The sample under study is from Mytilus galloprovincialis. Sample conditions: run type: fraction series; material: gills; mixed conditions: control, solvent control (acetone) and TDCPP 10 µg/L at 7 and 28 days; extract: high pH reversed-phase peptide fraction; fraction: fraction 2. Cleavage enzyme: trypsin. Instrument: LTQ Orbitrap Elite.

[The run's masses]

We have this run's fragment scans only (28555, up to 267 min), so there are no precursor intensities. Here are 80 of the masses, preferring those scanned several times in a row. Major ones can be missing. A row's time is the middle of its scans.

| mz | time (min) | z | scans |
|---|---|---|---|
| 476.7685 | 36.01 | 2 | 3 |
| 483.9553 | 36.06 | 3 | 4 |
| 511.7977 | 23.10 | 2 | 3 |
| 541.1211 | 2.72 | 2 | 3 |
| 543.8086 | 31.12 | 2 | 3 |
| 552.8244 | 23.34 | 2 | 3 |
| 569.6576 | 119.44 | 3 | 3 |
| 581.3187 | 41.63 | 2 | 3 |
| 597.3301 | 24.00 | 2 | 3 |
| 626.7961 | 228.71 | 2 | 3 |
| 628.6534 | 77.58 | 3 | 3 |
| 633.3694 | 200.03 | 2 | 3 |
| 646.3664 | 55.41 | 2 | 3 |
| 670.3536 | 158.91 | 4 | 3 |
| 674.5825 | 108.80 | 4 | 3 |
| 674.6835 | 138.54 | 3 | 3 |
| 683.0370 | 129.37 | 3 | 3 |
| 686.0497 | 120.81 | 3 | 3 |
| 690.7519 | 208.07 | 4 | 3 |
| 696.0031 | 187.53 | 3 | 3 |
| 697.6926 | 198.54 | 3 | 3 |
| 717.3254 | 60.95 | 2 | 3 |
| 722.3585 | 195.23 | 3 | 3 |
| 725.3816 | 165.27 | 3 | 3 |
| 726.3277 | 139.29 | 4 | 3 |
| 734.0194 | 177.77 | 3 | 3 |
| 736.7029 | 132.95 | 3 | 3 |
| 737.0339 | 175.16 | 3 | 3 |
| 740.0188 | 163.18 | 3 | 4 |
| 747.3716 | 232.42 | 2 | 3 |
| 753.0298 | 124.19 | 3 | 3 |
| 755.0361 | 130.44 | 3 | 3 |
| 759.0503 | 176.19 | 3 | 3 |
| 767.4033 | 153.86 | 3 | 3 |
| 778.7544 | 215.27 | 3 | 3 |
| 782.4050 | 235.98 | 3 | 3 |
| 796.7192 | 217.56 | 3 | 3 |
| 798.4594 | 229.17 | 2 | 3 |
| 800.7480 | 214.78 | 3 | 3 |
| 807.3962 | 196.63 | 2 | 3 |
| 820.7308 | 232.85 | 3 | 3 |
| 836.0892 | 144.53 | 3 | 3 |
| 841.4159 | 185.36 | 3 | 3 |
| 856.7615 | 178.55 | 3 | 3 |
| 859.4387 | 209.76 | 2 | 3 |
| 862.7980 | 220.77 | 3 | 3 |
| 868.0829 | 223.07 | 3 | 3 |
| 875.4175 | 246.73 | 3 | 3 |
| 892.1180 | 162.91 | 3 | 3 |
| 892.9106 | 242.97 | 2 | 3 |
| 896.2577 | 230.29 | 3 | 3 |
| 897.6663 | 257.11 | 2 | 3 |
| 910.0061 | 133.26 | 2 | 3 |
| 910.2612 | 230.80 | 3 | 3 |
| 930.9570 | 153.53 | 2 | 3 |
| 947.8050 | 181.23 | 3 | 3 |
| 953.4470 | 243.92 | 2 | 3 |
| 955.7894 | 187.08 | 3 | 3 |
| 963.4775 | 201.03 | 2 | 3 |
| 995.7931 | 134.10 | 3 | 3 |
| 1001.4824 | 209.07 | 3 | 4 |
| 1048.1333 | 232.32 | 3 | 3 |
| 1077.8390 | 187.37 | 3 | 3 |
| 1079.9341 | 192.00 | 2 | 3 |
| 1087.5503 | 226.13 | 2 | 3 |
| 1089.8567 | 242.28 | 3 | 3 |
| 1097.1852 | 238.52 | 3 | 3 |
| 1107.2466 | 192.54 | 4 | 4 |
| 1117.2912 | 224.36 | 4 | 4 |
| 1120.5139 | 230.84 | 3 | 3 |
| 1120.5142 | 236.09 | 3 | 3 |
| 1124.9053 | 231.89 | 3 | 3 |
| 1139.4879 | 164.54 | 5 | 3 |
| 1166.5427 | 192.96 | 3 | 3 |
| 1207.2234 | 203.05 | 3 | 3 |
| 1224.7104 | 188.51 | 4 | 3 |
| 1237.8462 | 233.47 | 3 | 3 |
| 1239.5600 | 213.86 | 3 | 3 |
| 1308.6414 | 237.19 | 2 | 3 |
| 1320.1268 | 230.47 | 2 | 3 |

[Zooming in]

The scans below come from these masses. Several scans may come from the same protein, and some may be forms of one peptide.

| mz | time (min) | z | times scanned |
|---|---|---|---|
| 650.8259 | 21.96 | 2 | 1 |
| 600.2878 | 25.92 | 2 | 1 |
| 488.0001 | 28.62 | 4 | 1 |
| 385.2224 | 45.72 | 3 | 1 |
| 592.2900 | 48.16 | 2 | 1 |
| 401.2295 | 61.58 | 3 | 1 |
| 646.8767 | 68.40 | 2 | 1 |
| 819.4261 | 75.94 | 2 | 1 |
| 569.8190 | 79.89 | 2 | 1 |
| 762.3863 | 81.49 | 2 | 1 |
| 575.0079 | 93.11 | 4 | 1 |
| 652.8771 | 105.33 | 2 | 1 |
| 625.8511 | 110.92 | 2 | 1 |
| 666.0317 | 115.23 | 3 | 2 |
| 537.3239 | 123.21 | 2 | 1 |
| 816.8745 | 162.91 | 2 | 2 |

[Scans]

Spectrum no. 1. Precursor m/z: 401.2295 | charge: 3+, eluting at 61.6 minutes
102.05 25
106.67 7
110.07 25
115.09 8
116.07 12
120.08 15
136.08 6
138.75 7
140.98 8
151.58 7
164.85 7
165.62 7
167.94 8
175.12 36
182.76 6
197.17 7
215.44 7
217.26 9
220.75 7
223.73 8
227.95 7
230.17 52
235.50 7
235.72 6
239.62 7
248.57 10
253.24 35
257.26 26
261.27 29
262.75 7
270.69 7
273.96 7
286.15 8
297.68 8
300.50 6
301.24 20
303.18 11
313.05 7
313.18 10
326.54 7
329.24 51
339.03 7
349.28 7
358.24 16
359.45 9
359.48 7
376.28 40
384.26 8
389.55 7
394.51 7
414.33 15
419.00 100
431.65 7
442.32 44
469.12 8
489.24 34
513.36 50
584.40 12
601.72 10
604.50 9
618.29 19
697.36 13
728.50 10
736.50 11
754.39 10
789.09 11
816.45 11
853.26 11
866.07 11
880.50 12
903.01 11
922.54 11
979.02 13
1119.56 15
Peak labels:
102.05 imm E
175.12 y(1)
230.17 intact tag
286.15 y(2)-NH3
301.24 a(1)
303.18 y(2)
329.24 b(1)
414.33 a(2)
442.32 b(2)
489.24 y(4)
513.36 b(3)
584.40 b(4)
618.29 y(5)
Call: [TMT6plex]-VIAAEGEQR (50%); alternatively [TMT6plex]-VLAAEGEQR (50%)
The I/L forms fit the peaks equally well.
Protein: Band 7 domain-containing protein (MGAL_10B022044, A0A8B6CWV3)

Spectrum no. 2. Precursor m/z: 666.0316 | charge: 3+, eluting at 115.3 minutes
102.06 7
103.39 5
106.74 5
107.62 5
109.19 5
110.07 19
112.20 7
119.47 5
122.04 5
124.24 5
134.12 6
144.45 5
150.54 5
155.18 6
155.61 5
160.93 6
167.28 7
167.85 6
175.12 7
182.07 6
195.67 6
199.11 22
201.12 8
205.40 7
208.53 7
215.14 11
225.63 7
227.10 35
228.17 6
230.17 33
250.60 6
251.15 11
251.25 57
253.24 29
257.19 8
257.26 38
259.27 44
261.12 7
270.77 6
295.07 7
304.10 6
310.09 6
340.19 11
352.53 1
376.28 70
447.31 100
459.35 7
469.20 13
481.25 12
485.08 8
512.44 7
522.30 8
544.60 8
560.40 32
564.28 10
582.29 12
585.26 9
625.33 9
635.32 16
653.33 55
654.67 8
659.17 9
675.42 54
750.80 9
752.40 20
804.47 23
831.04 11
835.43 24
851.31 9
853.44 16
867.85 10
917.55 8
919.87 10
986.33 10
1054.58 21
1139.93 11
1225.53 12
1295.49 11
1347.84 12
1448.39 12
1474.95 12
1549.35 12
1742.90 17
Peak labels:
102.06 imm E
110.07 imm H
230.17 intact tag
251.15 b(2)
340.19 internal-PEL
376.28 y(1)
447.31 y(2)
481.25 b(4)
560.40 y(3)
564.28 b(5)-H2O
582.29 b(5)
625.33 a(6)
635.32 b(6)-H2O
653.33 b(6)
675.42 y(4)
752.40 b(7)
804.47 y(5)
835.43 b(8)-H2O
853.44 b(8)
917.55 y(6)
Call: IHTETAVTPELEDLAK[TMT6plex] (99%)
Protein: F-box protein 36 (MGAL_10B004627, A0A8B6GJP2)

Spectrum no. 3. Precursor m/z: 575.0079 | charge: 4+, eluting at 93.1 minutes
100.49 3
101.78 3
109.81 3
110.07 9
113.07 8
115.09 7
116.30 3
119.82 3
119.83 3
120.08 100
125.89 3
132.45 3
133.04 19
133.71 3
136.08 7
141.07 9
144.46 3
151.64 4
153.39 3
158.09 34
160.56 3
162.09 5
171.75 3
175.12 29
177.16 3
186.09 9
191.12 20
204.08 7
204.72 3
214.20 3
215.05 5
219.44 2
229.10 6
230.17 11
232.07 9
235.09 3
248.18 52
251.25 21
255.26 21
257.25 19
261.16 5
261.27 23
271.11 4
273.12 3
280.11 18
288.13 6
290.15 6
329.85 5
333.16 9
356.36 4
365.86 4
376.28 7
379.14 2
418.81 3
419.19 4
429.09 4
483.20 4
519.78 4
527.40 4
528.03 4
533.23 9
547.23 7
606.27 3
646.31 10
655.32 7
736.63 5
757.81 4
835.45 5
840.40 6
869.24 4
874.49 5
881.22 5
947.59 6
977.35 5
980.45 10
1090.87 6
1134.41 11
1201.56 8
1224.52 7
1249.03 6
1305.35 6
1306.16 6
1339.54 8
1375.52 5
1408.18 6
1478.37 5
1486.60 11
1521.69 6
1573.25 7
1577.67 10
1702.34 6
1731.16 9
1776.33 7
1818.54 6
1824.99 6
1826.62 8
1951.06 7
Peak labels:
110.07 imm H
120.08 imm F
133.04 imm C(cam)
158.09 y(1)-NH3
175.12 y(1)
230.17 intact tag
273.12 y(2)-NH3
290.15 y(2)
379.14 internal-FAC[Carbamidomethyl]
419.19 y(3)
533.23 y(4)
646.31 y(5)
840.40 y(7)
980.45 y(9)-H2O
1224.52 y(11)-H2O
1339.54 y(12)-H2O
1486.60 y(13)-H2O
Call: [TMT6plex]-NAFAC[Carbamidomethyl]FDEDASGHINEDR (90%)
Protein: Myosin regulatory light chain 12 (MGAL_10B075508, A0A8B6H870)

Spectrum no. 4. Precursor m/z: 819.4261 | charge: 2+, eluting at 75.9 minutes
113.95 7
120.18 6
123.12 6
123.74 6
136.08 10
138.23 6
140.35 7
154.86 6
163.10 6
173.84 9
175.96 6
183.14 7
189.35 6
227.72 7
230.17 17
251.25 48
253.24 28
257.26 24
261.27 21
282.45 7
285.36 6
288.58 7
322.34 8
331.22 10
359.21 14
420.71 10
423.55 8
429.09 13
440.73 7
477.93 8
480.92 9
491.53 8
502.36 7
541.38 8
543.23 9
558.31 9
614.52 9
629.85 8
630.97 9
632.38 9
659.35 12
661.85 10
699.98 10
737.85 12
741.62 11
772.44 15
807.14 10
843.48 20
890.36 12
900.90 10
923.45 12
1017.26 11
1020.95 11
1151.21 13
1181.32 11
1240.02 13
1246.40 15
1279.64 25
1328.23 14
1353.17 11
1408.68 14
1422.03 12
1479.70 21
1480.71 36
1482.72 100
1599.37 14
Peak labels:
136.08 imm Y
230.17 intact tag
331.22 a(1)
359.21 b(1)
558.31 b(3)
659.35 b(4)
772.44 b(5)
843.48 b(6)
1279.64 y(11)
Call: [TMT6plex]-EAQTLAQTYNNR (70%); alternatively none of these (30%)
Protein: Dynein heavy chain, axonemal (MGAL_10B021049, A0A8B6GFB5), if the peptide is right

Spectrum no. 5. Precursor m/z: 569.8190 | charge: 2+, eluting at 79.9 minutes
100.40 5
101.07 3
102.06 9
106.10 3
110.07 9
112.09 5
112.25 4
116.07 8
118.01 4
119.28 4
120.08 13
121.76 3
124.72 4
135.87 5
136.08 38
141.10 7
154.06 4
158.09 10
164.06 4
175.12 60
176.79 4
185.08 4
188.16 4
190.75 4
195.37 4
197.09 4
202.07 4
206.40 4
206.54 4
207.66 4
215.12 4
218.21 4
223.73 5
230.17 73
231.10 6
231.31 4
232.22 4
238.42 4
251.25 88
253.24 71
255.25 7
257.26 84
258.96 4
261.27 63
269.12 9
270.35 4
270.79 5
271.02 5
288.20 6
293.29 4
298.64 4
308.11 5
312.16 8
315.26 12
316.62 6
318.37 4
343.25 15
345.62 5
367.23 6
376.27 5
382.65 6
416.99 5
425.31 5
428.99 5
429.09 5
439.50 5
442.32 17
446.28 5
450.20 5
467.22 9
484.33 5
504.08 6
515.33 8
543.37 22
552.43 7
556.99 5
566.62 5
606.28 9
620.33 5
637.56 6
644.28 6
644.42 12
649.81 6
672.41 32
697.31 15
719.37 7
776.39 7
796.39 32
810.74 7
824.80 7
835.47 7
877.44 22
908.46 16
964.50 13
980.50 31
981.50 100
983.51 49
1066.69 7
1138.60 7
Peak labels:
102.06 imm E
112.09 imm R-NH3
136.08 imm Y
158.09 y(1)-NH3
175.12 y(1)
230.17 intact tag
298.64 y(4) 2+
315.26 a(1)
343.25 b(1)
442.32 b(2)
450.20 y(3)-NH3
467.22 y(3)
543.37 b(3)
644.42 a(4)
672.41 b(4)
697.31 y(5)
796.39 y(6)
835.47 b(5)
Call: [TMT6plex]-IVTEYER (98%)
Protein: Band 7 domain-containing protein (MGAL_10B022044, A0A8B6CWV3)

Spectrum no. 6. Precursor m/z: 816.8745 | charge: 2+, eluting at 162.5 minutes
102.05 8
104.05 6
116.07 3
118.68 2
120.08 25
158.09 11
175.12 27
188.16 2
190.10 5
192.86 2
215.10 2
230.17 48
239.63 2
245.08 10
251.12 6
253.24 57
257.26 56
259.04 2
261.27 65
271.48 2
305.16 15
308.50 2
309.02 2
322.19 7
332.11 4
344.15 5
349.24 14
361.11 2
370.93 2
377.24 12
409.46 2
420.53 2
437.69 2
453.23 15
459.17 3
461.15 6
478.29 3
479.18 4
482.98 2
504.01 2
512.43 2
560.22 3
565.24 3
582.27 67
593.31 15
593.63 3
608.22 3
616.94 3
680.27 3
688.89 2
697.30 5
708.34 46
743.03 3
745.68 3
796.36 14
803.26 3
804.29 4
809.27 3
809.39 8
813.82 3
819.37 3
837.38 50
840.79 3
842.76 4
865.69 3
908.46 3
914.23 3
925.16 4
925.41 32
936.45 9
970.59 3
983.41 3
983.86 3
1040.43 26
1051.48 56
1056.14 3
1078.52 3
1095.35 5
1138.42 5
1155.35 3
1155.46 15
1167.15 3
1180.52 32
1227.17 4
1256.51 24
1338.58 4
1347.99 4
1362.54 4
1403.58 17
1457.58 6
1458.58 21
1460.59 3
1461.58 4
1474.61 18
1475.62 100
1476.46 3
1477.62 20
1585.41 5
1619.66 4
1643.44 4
Peak labels:
102.05 imm E
104.05 imm M
120.08 imm F
158.09 y(1)-NH3
175.12 y(1)
215.10 internal-VD
230.17 intact tag
245.08 internal-DE
305.16 y(2)-NH3
322.19 y(2)
332.11 internal-TDD
344.15 internal-DEV
349.24 a(1)
377.24 b(1)
453.23 y(3)
459.17 internal-DDEV
461.15 internal-TDDE
478.29 b(2)
565.24 y(4)-NH3
582.27 y(4)
593.31 b(3)
680.27 y(5)-NH3
697.30 y(5)
708.34 b(4)
796.36 y(6)
809.39 a(5)
819.37 b(5)-H2O
837.38 b(5)
925.41 y(7)
936.45 b(6)
1040.43 y(8)
1051.48 b(7)
1155.46 y(9)
1180.52 b(8)
1256.51 y(10)
Call: [TMT6plex]-FTDDEVDEMFR (99%)
Protein: Myosin regulatory light chain 12 (MGAL_10B075508, A0A8B6H870)

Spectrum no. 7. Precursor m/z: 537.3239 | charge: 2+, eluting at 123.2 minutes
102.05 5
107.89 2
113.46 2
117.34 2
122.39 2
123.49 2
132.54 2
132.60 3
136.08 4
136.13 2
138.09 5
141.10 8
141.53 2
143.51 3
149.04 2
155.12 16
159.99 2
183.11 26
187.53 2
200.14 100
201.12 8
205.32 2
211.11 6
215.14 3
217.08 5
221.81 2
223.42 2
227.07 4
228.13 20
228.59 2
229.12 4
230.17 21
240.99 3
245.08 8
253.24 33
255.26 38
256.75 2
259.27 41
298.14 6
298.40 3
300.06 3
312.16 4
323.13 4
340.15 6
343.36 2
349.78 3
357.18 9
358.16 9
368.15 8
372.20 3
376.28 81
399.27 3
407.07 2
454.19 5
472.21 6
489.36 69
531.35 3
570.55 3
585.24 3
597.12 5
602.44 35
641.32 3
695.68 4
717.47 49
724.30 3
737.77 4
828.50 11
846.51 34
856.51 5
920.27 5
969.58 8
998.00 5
Peak labels:
102.05 imm E
200.14 a(2)
201.12 internal-DL-CO
211.11 b(2)-NH3
217.08 internal-ED-CO
227.07 internal-ED-H2O
228.13 b(2)
229.12 internal-DL
230.17 intact tag
245.08 internal-ED
340.15 b(3)-NH3
357.18 b(3)
358.16 internal-LED
376.28 y(1)
454.19 b(4)-H2O
472.21 b(4)
489.36 y(2)
602.44 y(3)
717.47 y(4)
828.50 y(5)-H2O
846.51 y(5)
Call: NLEDLIK[TMT6plex] (45%); alternatively NIEDILK[TMT6plex] (45%)
The I/L forms fit the peaks equally well.
Protein: Rho guanine nucleotide exchange factor 11 (MGAL_10B086402, A0A8B6DSP0)

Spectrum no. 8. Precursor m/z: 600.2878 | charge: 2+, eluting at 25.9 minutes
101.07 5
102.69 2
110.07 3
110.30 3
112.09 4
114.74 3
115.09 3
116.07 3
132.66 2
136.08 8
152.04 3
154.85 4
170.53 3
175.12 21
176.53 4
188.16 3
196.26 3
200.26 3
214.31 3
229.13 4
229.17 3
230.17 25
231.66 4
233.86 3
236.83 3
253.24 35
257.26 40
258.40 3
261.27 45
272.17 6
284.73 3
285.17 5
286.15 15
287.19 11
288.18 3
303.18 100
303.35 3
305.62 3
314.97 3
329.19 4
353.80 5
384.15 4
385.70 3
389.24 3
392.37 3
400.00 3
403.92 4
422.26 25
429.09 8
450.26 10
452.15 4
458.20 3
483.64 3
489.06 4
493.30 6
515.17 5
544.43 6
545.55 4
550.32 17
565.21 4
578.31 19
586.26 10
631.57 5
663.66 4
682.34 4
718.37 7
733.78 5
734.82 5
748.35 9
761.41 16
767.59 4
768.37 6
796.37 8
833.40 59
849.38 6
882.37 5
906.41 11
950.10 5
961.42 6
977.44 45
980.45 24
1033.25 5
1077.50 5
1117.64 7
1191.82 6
Peak labels:
101.07 imm Q
112.09 imm R-NH3
136.08 imm Y
175.12 y(1)
230.17 intact tag
285.17 y(2)-H2O
286.15 y(2)-NH3
287.19 b(1)
303.18 y(2)
422.26 a(2)
450.26 b(2)
458.20 y(4)-NH3
550.32 a(3)
578.31 b(3)
718.37 b(5)-CH4SO
833.40 b(6)-CH4SO
849.38 y(7)-CH4SO
Call: [TMT6plex]-GYQM[Oxidation]GDQR (95%)
Protein: Band 7 domain-containing protein (MGAL_10B022044, A0A8B6CWV3)

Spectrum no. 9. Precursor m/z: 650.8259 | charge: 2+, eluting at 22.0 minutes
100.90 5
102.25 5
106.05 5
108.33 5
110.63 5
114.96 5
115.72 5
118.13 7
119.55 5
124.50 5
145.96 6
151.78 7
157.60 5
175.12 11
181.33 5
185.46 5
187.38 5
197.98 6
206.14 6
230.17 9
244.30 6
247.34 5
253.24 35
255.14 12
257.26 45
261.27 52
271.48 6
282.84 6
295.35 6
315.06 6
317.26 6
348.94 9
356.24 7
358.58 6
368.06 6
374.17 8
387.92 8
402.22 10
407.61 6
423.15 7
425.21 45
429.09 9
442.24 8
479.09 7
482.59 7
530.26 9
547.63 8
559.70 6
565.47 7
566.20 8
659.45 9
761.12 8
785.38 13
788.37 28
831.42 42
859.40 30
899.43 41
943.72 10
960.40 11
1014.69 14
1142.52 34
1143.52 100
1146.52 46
Peak labels:
175.12 y(1)
230.17 intact tag
255.14 y(2)-NH3
402.22 b(2)
425.21 y(4)-NH3
442.24 y(4)
785.38 y(9)
788.37 b(7)
831.42 a(8)
859.40 b(8)
899.43 y(10)
Call: [TMT6plex]-GDNGGTGAP[Oxidation]GPR (40%); alternatively none of these (60%)
Protein: Uncharacterized protein (MGAL_10B003274, A0A8B6EZW5), if the peptide is right

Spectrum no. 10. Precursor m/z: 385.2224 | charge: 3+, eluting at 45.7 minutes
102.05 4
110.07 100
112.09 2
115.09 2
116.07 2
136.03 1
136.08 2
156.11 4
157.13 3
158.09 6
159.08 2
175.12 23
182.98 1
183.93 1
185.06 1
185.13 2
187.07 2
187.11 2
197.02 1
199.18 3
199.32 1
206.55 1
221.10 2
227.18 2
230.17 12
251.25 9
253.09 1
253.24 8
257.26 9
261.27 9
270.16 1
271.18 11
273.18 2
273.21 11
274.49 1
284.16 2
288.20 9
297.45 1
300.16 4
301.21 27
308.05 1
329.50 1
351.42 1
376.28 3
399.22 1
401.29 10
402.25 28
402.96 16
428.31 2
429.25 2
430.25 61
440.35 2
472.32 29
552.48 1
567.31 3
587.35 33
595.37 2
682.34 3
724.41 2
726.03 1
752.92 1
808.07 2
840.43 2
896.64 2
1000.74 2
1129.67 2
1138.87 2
Peak labels:
102.05 imm E
110.07 imm H
112.09 imm R-NH3
157.13 internal-AL-CO
158.09 y(1)-NH3
159.08 internal-DA-CO
175.12 y(1)
185.13 internal-AL
187.07 internal-DA
199.18 internal-LL-CO
227.18 internal-LL
230.17 intact tag
253.09 internal-HD
271.18 y(2)-NH3
273.21 a(1)
284.16 b(3) 2+
288.20 y(2)
300.16 internal-DAL
301.21 b(1)
401.29 y(3)
402.25 a(2)
430.25 b(2)
472.32 y(4)
567.31 b(3)
587.35 y(5)
682.34 b(4)
724.41 y(6)
Call: [TMT6plex]-AEHDALLR (99%)
Protein: TIR domain-containing protein (MGAL_10B013176, A0A8B6DNE6)

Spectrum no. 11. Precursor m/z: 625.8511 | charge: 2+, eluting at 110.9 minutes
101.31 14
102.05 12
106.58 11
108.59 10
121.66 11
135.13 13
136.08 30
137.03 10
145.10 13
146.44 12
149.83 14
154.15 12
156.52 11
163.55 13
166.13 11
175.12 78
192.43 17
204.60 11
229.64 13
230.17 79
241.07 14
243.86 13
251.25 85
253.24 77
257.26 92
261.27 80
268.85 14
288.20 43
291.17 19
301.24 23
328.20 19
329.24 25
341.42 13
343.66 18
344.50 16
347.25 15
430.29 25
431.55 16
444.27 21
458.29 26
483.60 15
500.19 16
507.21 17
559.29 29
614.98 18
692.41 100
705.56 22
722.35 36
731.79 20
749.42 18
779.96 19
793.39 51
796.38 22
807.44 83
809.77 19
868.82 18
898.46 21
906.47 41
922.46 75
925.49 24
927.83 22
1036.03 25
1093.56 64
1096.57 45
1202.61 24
Peak labels:
136.08 imm Y
175.12 y(1)
230.17 intact tag
301.24 a(1)
328.20 y(3)-NH3
329.24 b(1)
444.27 b(2)
559.29 b(3)
692.41 y(6)
722.35 b(4)
793.39 b(5)
807.44 y(7)
906.47 b(6)
922.46 y(8)
Call: [TMT6plex]-VN[Deamidated]DYALAVR (99%)
Protein: Cytochrome c oxidase subunit 5A, mitochondrial (MGAL_10B070597, A0A8B6C1B9)

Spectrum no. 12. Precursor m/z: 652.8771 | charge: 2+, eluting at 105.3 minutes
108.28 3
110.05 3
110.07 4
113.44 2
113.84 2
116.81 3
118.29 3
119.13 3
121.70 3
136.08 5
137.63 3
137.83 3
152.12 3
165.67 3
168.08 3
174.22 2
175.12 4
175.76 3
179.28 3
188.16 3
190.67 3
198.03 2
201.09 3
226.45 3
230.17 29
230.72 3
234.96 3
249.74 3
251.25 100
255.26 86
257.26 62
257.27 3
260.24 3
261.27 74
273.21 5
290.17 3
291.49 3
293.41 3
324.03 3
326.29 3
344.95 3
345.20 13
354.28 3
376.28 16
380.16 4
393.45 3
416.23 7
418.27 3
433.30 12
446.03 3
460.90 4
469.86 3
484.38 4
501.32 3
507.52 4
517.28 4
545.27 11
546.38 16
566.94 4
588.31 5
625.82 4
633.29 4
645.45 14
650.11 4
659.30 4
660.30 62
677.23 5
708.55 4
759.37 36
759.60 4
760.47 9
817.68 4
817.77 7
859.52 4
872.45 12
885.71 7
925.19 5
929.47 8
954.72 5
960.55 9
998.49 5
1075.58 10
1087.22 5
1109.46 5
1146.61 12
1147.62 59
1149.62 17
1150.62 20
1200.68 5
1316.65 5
Peak labels:
230.17 intact tag
345.20 b(1)
376.28 y(1)
416.23 b(2)
433.30 y(2)
517.28 a(3)
545.27 b(3)
546.38 y(3)
645.45 y(4)
660.30 b(4)
759.37 b(5)
760.47 y(5)
872.45 b(6)
929.47 b(7)
960.55 y(7)
Call: [TMT6plex]-DAEDVLGK[TMT6plex] (95%)
Protein: Centriolin (MGAL_10B019106, A0A8B6DEI8)

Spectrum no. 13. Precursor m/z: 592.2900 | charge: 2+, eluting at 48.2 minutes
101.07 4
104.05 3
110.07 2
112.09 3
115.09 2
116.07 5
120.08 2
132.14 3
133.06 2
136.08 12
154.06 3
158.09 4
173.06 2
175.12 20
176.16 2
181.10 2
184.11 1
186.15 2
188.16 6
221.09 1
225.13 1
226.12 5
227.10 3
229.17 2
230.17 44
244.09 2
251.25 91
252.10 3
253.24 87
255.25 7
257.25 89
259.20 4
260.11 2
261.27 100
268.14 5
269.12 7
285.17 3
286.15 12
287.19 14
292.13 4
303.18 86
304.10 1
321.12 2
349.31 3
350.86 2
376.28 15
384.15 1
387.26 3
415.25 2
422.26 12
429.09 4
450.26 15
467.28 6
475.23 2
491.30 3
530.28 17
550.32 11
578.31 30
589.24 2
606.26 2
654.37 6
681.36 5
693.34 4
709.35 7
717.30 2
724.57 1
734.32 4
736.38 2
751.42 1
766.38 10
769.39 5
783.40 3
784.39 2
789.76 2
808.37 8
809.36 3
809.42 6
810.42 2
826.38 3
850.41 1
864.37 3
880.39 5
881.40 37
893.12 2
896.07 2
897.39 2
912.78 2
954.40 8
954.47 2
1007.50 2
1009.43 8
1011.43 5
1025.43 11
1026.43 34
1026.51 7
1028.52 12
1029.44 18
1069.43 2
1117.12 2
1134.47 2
Against scan 8, the neutral mass is about 16.00 Da lighter. The peaks in common include that scan's b(1), b(2), b(3), y(1) and y(2).
Peak labels:
101.07 imm Q
104.05 imm M
112.09 imm R-NH3
136.08 imm Y
158.09 y(1)-NH3
175.12 y(1)
230.17 intact tag
259.20 a(1)
285.17 y(2)-H2O
286.15 y(2)-NH3
287.19 b(1)
303.18 y(2)
304.10 internal-MGD
422.26 a(2)
450.26 b(2)
475.23 y(4)
550.32 a(3)
578.31 b(3)
589.24 y(5)-NH3
606.26 y(5)
681.36 a(4)
709.35 b(4)
717.30 y(6)-NH3
734.32 y(6)
766.38 b(5)
864.37 b(6)-NH3
881.40 b(6)
897.39 y(7)
Call: [TMT6plex]-GYQMGDQR (99%)
Protein: Band 7 domain-containing protein (MGAL_10B022044, A0A8B6CWV3)

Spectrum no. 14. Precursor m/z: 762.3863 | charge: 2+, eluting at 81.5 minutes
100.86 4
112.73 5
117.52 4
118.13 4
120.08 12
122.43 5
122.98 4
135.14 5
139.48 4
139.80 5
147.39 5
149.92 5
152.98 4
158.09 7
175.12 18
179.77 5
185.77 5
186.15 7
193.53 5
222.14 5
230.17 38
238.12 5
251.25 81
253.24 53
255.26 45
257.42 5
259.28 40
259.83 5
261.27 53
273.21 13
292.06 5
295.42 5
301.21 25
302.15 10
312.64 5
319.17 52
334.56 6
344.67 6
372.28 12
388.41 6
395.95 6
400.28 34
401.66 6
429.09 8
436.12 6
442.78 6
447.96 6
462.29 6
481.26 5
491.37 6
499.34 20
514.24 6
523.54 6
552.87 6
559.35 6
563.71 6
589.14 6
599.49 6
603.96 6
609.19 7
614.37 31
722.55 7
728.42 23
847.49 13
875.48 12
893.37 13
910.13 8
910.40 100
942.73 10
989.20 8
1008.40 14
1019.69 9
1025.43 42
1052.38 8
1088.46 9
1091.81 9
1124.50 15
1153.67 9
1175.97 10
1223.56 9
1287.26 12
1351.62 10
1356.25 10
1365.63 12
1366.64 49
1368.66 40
Peak labels:
120.08 imm F
158.09 y(1)-NH3
175.12 y(1)
230.17 intact tag
273.21 a(1)
301.21 b(1)
302.15 y(3)-NH3
319.17 y(3)
372.28 a(2)
400.28 b(2)
499.34 b(3)
614.37 b(4)
728.42 b(6)
847.49 a(7)
875.48 b(7)
893.37 y(9)-NH3
910.40 y(9)
1008.40 y(10)-NH3
1025.43 y(10)
1124.50 y(11)
1223.56 y(12)
Call: [TMT6plex]-AVVN[Deamidated]GGFQSDGSR (99%)
Protein: Dynein heavy chain, axonemal (MGAL_10B021049, A0A8B6GFB5)

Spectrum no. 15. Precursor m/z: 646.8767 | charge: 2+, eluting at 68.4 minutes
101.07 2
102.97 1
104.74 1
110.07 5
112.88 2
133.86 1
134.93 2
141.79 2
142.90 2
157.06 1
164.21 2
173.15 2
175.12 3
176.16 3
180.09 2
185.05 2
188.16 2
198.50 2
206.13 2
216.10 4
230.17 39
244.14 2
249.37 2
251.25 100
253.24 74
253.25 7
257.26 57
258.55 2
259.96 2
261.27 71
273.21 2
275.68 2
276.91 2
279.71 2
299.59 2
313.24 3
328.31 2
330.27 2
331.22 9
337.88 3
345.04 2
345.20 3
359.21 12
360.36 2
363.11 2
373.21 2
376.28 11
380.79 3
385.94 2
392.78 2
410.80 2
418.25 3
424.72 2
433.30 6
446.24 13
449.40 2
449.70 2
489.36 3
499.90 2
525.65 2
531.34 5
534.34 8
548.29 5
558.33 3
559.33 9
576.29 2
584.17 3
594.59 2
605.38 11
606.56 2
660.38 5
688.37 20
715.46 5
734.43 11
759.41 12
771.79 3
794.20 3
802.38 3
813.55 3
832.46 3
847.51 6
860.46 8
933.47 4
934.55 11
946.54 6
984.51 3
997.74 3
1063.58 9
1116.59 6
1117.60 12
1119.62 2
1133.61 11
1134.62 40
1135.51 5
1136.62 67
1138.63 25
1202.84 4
Peak labels:
230.17 intact tag
331.22 a(1)
359.21 b(1)
376.28 y(1)
418.25 a(2)
433.30 y(2)
446.24 b(2)
531.34 a(3)
534.34 y(3)
559.33 b(3)
605.38 y(4)
660.38 a(4)
688.37 b(4)
734.43 y(5)
759.41 b(5)
832.46 a(6)
847.51 y(6)
860.46 b(6)
934.55 y(7)
Call: [TMT6plex]-ESIEATGK[TMT6plex] (95%)
Protein: Dynein heavy chain, axonemal (MGAL_10B021049, A0A8B6GFB5)

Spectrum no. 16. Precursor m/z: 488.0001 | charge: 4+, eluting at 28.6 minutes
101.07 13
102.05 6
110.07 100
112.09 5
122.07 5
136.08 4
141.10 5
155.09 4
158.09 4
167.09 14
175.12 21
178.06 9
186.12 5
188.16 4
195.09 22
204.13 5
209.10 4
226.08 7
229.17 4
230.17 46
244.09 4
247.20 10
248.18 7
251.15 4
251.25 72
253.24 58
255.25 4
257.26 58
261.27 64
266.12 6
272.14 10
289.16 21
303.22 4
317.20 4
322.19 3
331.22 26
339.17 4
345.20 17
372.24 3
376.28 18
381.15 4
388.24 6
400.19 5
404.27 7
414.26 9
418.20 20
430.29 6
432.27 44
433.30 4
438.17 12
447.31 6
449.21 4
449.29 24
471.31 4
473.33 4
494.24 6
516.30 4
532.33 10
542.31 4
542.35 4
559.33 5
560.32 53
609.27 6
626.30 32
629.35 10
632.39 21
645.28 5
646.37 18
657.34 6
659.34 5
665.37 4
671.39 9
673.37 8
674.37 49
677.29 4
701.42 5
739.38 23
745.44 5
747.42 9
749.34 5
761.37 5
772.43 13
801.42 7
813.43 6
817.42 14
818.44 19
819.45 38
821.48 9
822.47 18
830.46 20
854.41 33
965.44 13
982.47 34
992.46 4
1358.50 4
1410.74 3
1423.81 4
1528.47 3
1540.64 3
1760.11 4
Peak labels:
101.07 imm Q
102.05 imm E
110.07 imm H
112.09 imm R-NH3
158.09 y(1)-NH3
175.12 y(1)
230.17 intact tag
272.14 y(2)-NH3
289.16 y(2)
303.22 a(1)
322.19 internal-LHA
331.22 b(1)
381.15 internal-HQD
400.19 y(3)-H2O
404.27 a(2)
414.26 b(2)-H2O
418.20 y(3)
432.27 b(2)
438.17 internal-GHQD
494.24 internal-HQDL
532.33 a(3)
542.31 b(3)-H2O
560.32 b(3)
609.27 y(5)-NH3
626.30 y(5)
646.37 a(4)
657.34 b(4)-NH3
674.37 b(4)
739.38 y(6)
813.43 b(6)-NH3
830.46 b(6)
854.41 y(7)
965.44 y(8)-NH3
982.47 y(8)
Call: [TMT6plex]-TTQNVGHQDLHAENR (99%)
Protein: CAP-Gly domain-containing protein (MGAL_10B088758, A0A8B6E8G8)

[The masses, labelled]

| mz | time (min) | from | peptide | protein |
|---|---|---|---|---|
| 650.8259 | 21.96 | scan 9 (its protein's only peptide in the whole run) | [TMT6plex]-GDNGGTGAP[Oxidation]GPR (only a guess) | Uncharacterized protein (A0A8B6EZW5), if the peptide is right (rests on one peptide) |
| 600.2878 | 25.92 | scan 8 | [TMT6plex]-GYQM[Oxidation]GDQR | Band 7 domain-containing protein (A0A8B6CWV3) |
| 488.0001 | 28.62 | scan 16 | [TMT6plex]-TTQNVGHQDLHAENR | CAP-Gly domain-containing protein (A0A8B6E8G8) |
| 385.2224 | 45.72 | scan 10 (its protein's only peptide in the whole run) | [TMT6plex]-AEHDALLR | TIR domain-containing protein (A0A8B6DNE6) (rests on one peptide) |
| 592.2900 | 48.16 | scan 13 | [TMT6plex]-GYQMGDQR | Band 7 domain-containing protein (A0A8B6CWV3) |
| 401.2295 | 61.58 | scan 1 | [TMT6plex]-VIAAEGEQR (I or L uncertain) | Band 7 domain-containing protein (A0A8B6CWV3) |
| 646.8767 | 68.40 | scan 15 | [TMT6plex]-ESIEATGK[TMT6plex] | Dynein heavy chain, axonemal (A0A8B6GFB5) |
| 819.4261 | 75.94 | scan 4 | [TMT6plex]-EAQTLAQTYNNR (uncertain) | Dynein heavy chain, axonemal (A0A8B6GFB5), if the peptide is right |
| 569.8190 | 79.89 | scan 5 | [TMT6plex]-IVTEYER | Band 7 domain-containing protein (A0A8B6CWV3) |
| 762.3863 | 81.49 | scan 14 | [TMT6plex]-AVVN[Deamidated]GGFQSDGSR | Dynein heavy chain, axonemal (A0A8B6GFB5) |
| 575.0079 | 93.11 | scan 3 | [TMT6plex]-NAFAC[Carbamidomethyl]FDEDASGHINEDR | Myosin regulatory light chain 12 (A0A8B6H870) |
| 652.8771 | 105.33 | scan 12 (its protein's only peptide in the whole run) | [TMT6plex]-DAEDVLGK[TMT6plex] | Centriolin (A0A8B6DEI8) (rests on one peptide) |
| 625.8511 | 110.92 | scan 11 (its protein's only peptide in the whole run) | [TMT6plex]-VN[Deamidated]DYALAVR | Cytochrome c oxidase subunit 5A, mitochondrial (A0A8B6C1B9) (rests on one peptide) |
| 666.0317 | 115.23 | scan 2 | IHTETAVTPELEDLAK[TMT6plex] | F-box protein 36 (A0A8B6GJP2) |
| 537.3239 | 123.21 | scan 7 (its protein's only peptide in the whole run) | NLEDLIK[TMT6plex] (I or L uncertain) | Rho guanine nucleotide exchange factor 11 (A0A8B6DSP0) (rests on one peptide) |
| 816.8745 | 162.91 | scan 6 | [TMT6plex]-FTDDEVDEMFR | Myosin regulatory light chain 12 (A0A8B6H870) |

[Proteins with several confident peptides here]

- Scans 1, 5, 8 and 13: 3 peptides of Band 7 domain-containing protein (MGAL_10B022044, A0A8B6CWV3). These scans cover residues 9-16, 55-61 and 206-214 of its 267 residues.
- Scans 3 and 6: 2 peptides of Myosin regulatory light chain 12 (MGAL_10B075508, A0A8B6H870). These scans cover residues 105-122 and 134-144 of its 169 residues.
- Scans 14 and 15: 2 peptides of Dynein heavy chain, axonemal (MGAL_10B021049, A0A8B6GFB5). These scans cover residues 279-291 and 453-460 of its 3088 residues. Scan 4 may belong here too.